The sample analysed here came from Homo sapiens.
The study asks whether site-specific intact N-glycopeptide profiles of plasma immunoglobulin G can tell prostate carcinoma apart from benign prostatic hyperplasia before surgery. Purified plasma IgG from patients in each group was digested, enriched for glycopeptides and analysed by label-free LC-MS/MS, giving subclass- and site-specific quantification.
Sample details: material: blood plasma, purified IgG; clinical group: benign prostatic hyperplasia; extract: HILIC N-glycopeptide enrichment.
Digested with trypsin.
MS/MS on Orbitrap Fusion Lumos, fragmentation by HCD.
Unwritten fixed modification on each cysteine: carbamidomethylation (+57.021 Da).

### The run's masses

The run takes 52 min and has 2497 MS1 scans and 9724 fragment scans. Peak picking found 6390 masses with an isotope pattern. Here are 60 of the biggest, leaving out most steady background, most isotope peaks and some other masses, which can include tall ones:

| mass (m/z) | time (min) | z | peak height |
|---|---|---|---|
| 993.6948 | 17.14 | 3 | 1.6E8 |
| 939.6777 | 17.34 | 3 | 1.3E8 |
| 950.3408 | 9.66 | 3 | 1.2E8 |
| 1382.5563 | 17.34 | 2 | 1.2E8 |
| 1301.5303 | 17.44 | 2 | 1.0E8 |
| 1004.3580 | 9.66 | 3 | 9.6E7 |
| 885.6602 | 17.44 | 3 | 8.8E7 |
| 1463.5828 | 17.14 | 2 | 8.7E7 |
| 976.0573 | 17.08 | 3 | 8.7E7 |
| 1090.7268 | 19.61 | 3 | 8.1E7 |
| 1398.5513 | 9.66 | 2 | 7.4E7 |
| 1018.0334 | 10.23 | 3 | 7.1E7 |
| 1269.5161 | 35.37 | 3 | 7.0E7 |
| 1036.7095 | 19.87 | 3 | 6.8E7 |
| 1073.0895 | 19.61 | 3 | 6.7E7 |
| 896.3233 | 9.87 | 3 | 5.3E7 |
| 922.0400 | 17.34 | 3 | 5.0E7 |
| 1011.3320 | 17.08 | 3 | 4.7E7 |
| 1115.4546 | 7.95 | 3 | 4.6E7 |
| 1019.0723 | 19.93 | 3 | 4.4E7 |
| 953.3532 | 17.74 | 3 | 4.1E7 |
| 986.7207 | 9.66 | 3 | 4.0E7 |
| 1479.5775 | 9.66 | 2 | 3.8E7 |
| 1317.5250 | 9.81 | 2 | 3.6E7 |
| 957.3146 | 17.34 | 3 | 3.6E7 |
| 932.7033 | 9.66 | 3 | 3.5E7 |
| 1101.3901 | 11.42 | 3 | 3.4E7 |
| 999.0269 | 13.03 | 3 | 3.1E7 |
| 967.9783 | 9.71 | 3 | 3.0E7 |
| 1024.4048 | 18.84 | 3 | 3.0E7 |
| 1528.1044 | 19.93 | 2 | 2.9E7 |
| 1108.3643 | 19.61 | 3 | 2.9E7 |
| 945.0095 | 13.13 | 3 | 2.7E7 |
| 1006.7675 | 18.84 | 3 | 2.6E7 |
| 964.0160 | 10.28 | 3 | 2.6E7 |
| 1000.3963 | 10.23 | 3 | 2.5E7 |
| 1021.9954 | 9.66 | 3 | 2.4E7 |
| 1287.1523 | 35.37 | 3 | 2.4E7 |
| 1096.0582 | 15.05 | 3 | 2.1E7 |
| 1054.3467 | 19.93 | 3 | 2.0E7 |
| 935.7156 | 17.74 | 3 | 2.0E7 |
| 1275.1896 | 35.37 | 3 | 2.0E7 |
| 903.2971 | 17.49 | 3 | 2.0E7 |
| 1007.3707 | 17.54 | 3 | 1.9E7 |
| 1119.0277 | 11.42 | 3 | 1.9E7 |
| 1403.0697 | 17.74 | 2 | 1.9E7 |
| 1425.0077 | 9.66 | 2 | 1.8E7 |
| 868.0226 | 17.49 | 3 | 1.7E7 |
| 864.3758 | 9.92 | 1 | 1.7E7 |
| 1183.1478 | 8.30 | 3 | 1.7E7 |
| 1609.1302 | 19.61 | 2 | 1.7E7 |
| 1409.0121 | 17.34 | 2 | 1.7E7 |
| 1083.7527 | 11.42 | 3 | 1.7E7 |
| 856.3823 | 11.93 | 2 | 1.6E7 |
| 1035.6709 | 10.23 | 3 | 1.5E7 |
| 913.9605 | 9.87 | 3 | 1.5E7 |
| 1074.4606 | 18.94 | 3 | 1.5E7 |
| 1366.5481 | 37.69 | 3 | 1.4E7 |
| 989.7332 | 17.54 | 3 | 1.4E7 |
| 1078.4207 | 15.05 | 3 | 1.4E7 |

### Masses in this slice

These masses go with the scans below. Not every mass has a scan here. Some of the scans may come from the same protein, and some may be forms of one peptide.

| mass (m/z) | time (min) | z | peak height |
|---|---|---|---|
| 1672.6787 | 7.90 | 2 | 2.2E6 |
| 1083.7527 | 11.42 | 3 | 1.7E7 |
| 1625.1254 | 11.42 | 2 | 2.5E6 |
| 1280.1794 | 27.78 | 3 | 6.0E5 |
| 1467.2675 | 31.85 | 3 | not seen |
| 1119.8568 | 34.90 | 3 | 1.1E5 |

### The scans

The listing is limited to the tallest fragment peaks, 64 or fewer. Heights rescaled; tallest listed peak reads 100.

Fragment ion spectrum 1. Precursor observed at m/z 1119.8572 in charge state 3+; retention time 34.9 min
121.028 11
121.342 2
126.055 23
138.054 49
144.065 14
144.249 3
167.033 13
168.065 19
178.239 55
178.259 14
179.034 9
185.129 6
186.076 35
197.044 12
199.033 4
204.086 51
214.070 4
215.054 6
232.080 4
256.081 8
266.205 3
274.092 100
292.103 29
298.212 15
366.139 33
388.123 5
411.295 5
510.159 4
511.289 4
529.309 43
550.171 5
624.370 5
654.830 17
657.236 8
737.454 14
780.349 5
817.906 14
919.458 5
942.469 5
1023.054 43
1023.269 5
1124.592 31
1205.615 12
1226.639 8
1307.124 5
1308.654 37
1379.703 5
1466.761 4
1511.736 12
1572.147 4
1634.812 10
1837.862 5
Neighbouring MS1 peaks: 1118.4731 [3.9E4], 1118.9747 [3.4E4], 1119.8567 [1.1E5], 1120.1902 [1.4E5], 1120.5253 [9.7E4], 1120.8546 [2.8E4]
Fragment assignments: nothing assigned
Sequences that fit: no reliable match

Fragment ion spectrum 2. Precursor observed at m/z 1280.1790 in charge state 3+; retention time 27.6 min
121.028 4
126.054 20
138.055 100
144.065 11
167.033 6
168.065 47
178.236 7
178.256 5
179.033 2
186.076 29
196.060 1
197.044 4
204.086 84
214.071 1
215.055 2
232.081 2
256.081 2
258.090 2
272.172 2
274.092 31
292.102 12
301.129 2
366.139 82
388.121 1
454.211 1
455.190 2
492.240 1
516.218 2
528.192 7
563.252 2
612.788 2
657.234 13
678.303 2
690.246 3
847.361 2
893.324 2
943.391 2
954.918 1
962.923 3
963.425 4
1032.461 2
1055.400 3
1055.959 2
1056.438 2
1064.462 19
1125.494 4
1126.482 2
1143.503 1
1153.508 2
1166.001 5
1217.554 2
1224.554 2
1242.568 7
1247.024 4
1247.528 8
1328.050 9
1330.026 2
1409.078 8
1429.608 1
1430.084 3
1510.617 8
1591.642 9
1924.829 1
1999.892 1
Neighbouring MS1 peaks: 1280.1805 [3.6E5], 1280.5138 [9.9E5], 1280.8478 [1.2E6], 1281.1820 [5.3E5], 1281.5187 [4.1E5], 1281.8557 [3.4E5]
Fragment assignments: nothing assigned
Sequences that fit: no reliable match

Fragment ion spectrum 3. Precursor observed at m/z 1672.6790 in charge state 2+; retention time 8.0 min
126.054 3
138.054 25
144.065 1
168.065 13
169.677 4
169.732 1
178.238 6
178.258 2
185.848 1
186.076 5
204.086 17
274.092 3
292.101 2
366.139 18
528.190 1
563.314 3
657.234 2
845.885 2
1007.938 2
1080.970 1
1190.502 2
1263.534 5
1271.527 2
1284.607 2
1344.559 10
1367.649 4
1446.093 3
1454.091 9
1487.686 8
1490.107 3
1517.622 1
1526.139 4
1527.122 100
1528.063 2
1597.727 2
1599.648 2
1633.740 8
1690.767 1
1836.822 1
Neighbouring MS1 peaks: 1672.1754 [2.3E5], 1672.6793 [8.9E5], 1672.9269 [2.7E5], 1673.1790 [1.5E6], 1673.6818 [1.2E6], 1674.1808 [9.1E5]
Fragment assignments: nothing assigned
Sequences that fit: unidentified

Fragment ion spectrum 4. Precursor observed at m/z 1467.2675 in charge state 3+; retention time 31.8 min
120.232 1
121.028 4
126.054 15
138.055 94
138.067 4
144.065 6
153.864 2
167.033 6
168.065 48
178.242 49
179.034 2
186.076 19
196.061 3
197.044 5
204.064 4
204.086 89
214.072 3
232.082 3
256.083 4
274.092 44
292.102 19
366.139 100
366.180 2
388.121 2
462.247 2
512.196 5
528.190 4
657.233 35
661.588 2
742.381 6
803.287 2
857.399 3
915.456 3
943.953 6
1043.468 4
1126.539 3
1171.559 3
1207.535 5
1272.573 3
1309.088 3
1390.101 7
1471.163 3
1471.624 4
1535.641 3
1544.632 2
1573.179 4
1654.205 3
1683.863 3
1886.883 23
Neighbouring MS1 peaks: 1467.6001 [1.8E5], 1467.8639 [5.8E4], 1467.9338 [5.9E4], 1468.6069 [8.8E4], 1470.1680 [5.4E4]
Fragment assignments:
742.38 → y5
857.40 → y6 +D
1043.47 → y8 +GE
1272.57 → y10 +TQ
138.06 → ox HexNAc fragment
144.07 → ox HexNAc fragment
168.07 → ox HexNAc-2H2O
186.08 → ox HexNAc-H2O
204.09 → ox HexNAc
274.09 → ox NeuAc-H2O
292.10 → ox NeuAc
366.14 → ox HexHexNAc
512.20 → ox HexHexNAcFuc
528.19 → ox Hex2HexNAc
657.23 → ox HexHexNAcNeuAc
943.95 → Y1++
1207.54 → Y4++
1886.88 → Y1
Sequences that fit:
1. LAN(HexNAc5Hex6Fuc1NeuAc2)LTQGEDQYYLR [good]

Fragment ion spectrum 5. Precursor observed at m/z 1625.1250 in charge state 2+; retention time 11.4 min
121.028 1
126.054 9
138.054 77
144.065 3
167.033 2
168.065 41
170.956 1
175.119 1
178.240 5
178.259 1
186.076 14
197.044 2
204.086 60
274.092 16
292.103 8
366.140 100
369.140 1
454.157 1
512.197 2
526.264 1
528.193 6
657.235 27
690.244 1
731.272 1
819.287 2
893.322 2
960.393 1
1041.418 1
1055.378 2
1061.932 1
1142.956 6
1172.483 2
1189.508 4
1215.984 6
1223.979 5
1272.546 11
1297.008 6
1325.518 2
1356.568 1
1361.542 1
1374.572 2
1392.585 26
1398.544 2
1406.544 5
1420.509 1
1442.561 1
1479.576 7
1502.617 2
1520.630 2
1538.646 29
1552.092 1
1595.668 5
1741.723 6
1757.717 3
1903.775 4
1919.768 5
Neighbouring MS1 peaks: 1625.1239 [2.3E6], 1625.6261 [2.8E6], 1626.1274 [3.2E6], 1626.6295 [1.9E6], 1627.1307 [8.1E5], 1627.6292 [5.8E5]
Fragment assignments:
175.12 → y1 +R
526.26 → y4 +STY
369.14 → b3-H2O
138.05 → ox HexNAc fragment
144.07 → ox HexNAc fragment
168.07 → ox HexNAc-2H2O
186.08 → ox HexNAc-H2O
204.09 → ox HexNAc
274.09 → ox NeuAc-H2O
292.10 → ox NeuAc
366.14 → ox HexHexNAc
512.20 → ox HexHexNAcFuc
528.19 → ox Hex2HexNAc
657.24 → ox HexHexNAcNeuAc
960.39 → Y4++
1041.42 → Y5++
1189.51 → Y0
1392.59 → Y1
1538.65 → Y1+Fuc
1595.67 → Y2
1741.72 → Y2+Fuc
1757.72 → Y3
1919.77 → Y4
Sequences that fit:
1. EEQYN(HexNAc4Hex5Fuc1NeuAc1)STYR [good]

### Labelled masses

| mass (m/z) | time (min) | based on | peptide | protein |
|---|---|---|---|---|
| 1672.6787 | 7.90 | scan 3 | unassigned | - |
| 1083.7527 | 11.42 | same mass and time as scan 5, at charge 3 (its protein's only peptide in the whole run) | EEQYN(HexNAc4Hex5Fuc1NeuAc1)STYR | Immunoglobulin gamma-1 heavy chain (P0DOX5) (or a close relative) (rests on one peptide) |
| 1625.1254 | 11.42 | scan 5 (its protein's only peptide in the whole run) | EEQYN(HexNAc4Hex5Fuc1NeuAc1)STYR | Immunoglobulin gamma-1 heavy chain (P0DOX5) (or a close relative) (rests on one peptide) |
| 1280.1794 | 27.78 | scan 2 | unassigned | - |
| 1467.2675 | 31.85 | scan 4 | LAN(HexNAc5Hex6Fuc1NeuAc2)LTQGEDQYYLR | CLU |
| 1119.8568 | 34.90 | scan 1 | unassigned | - |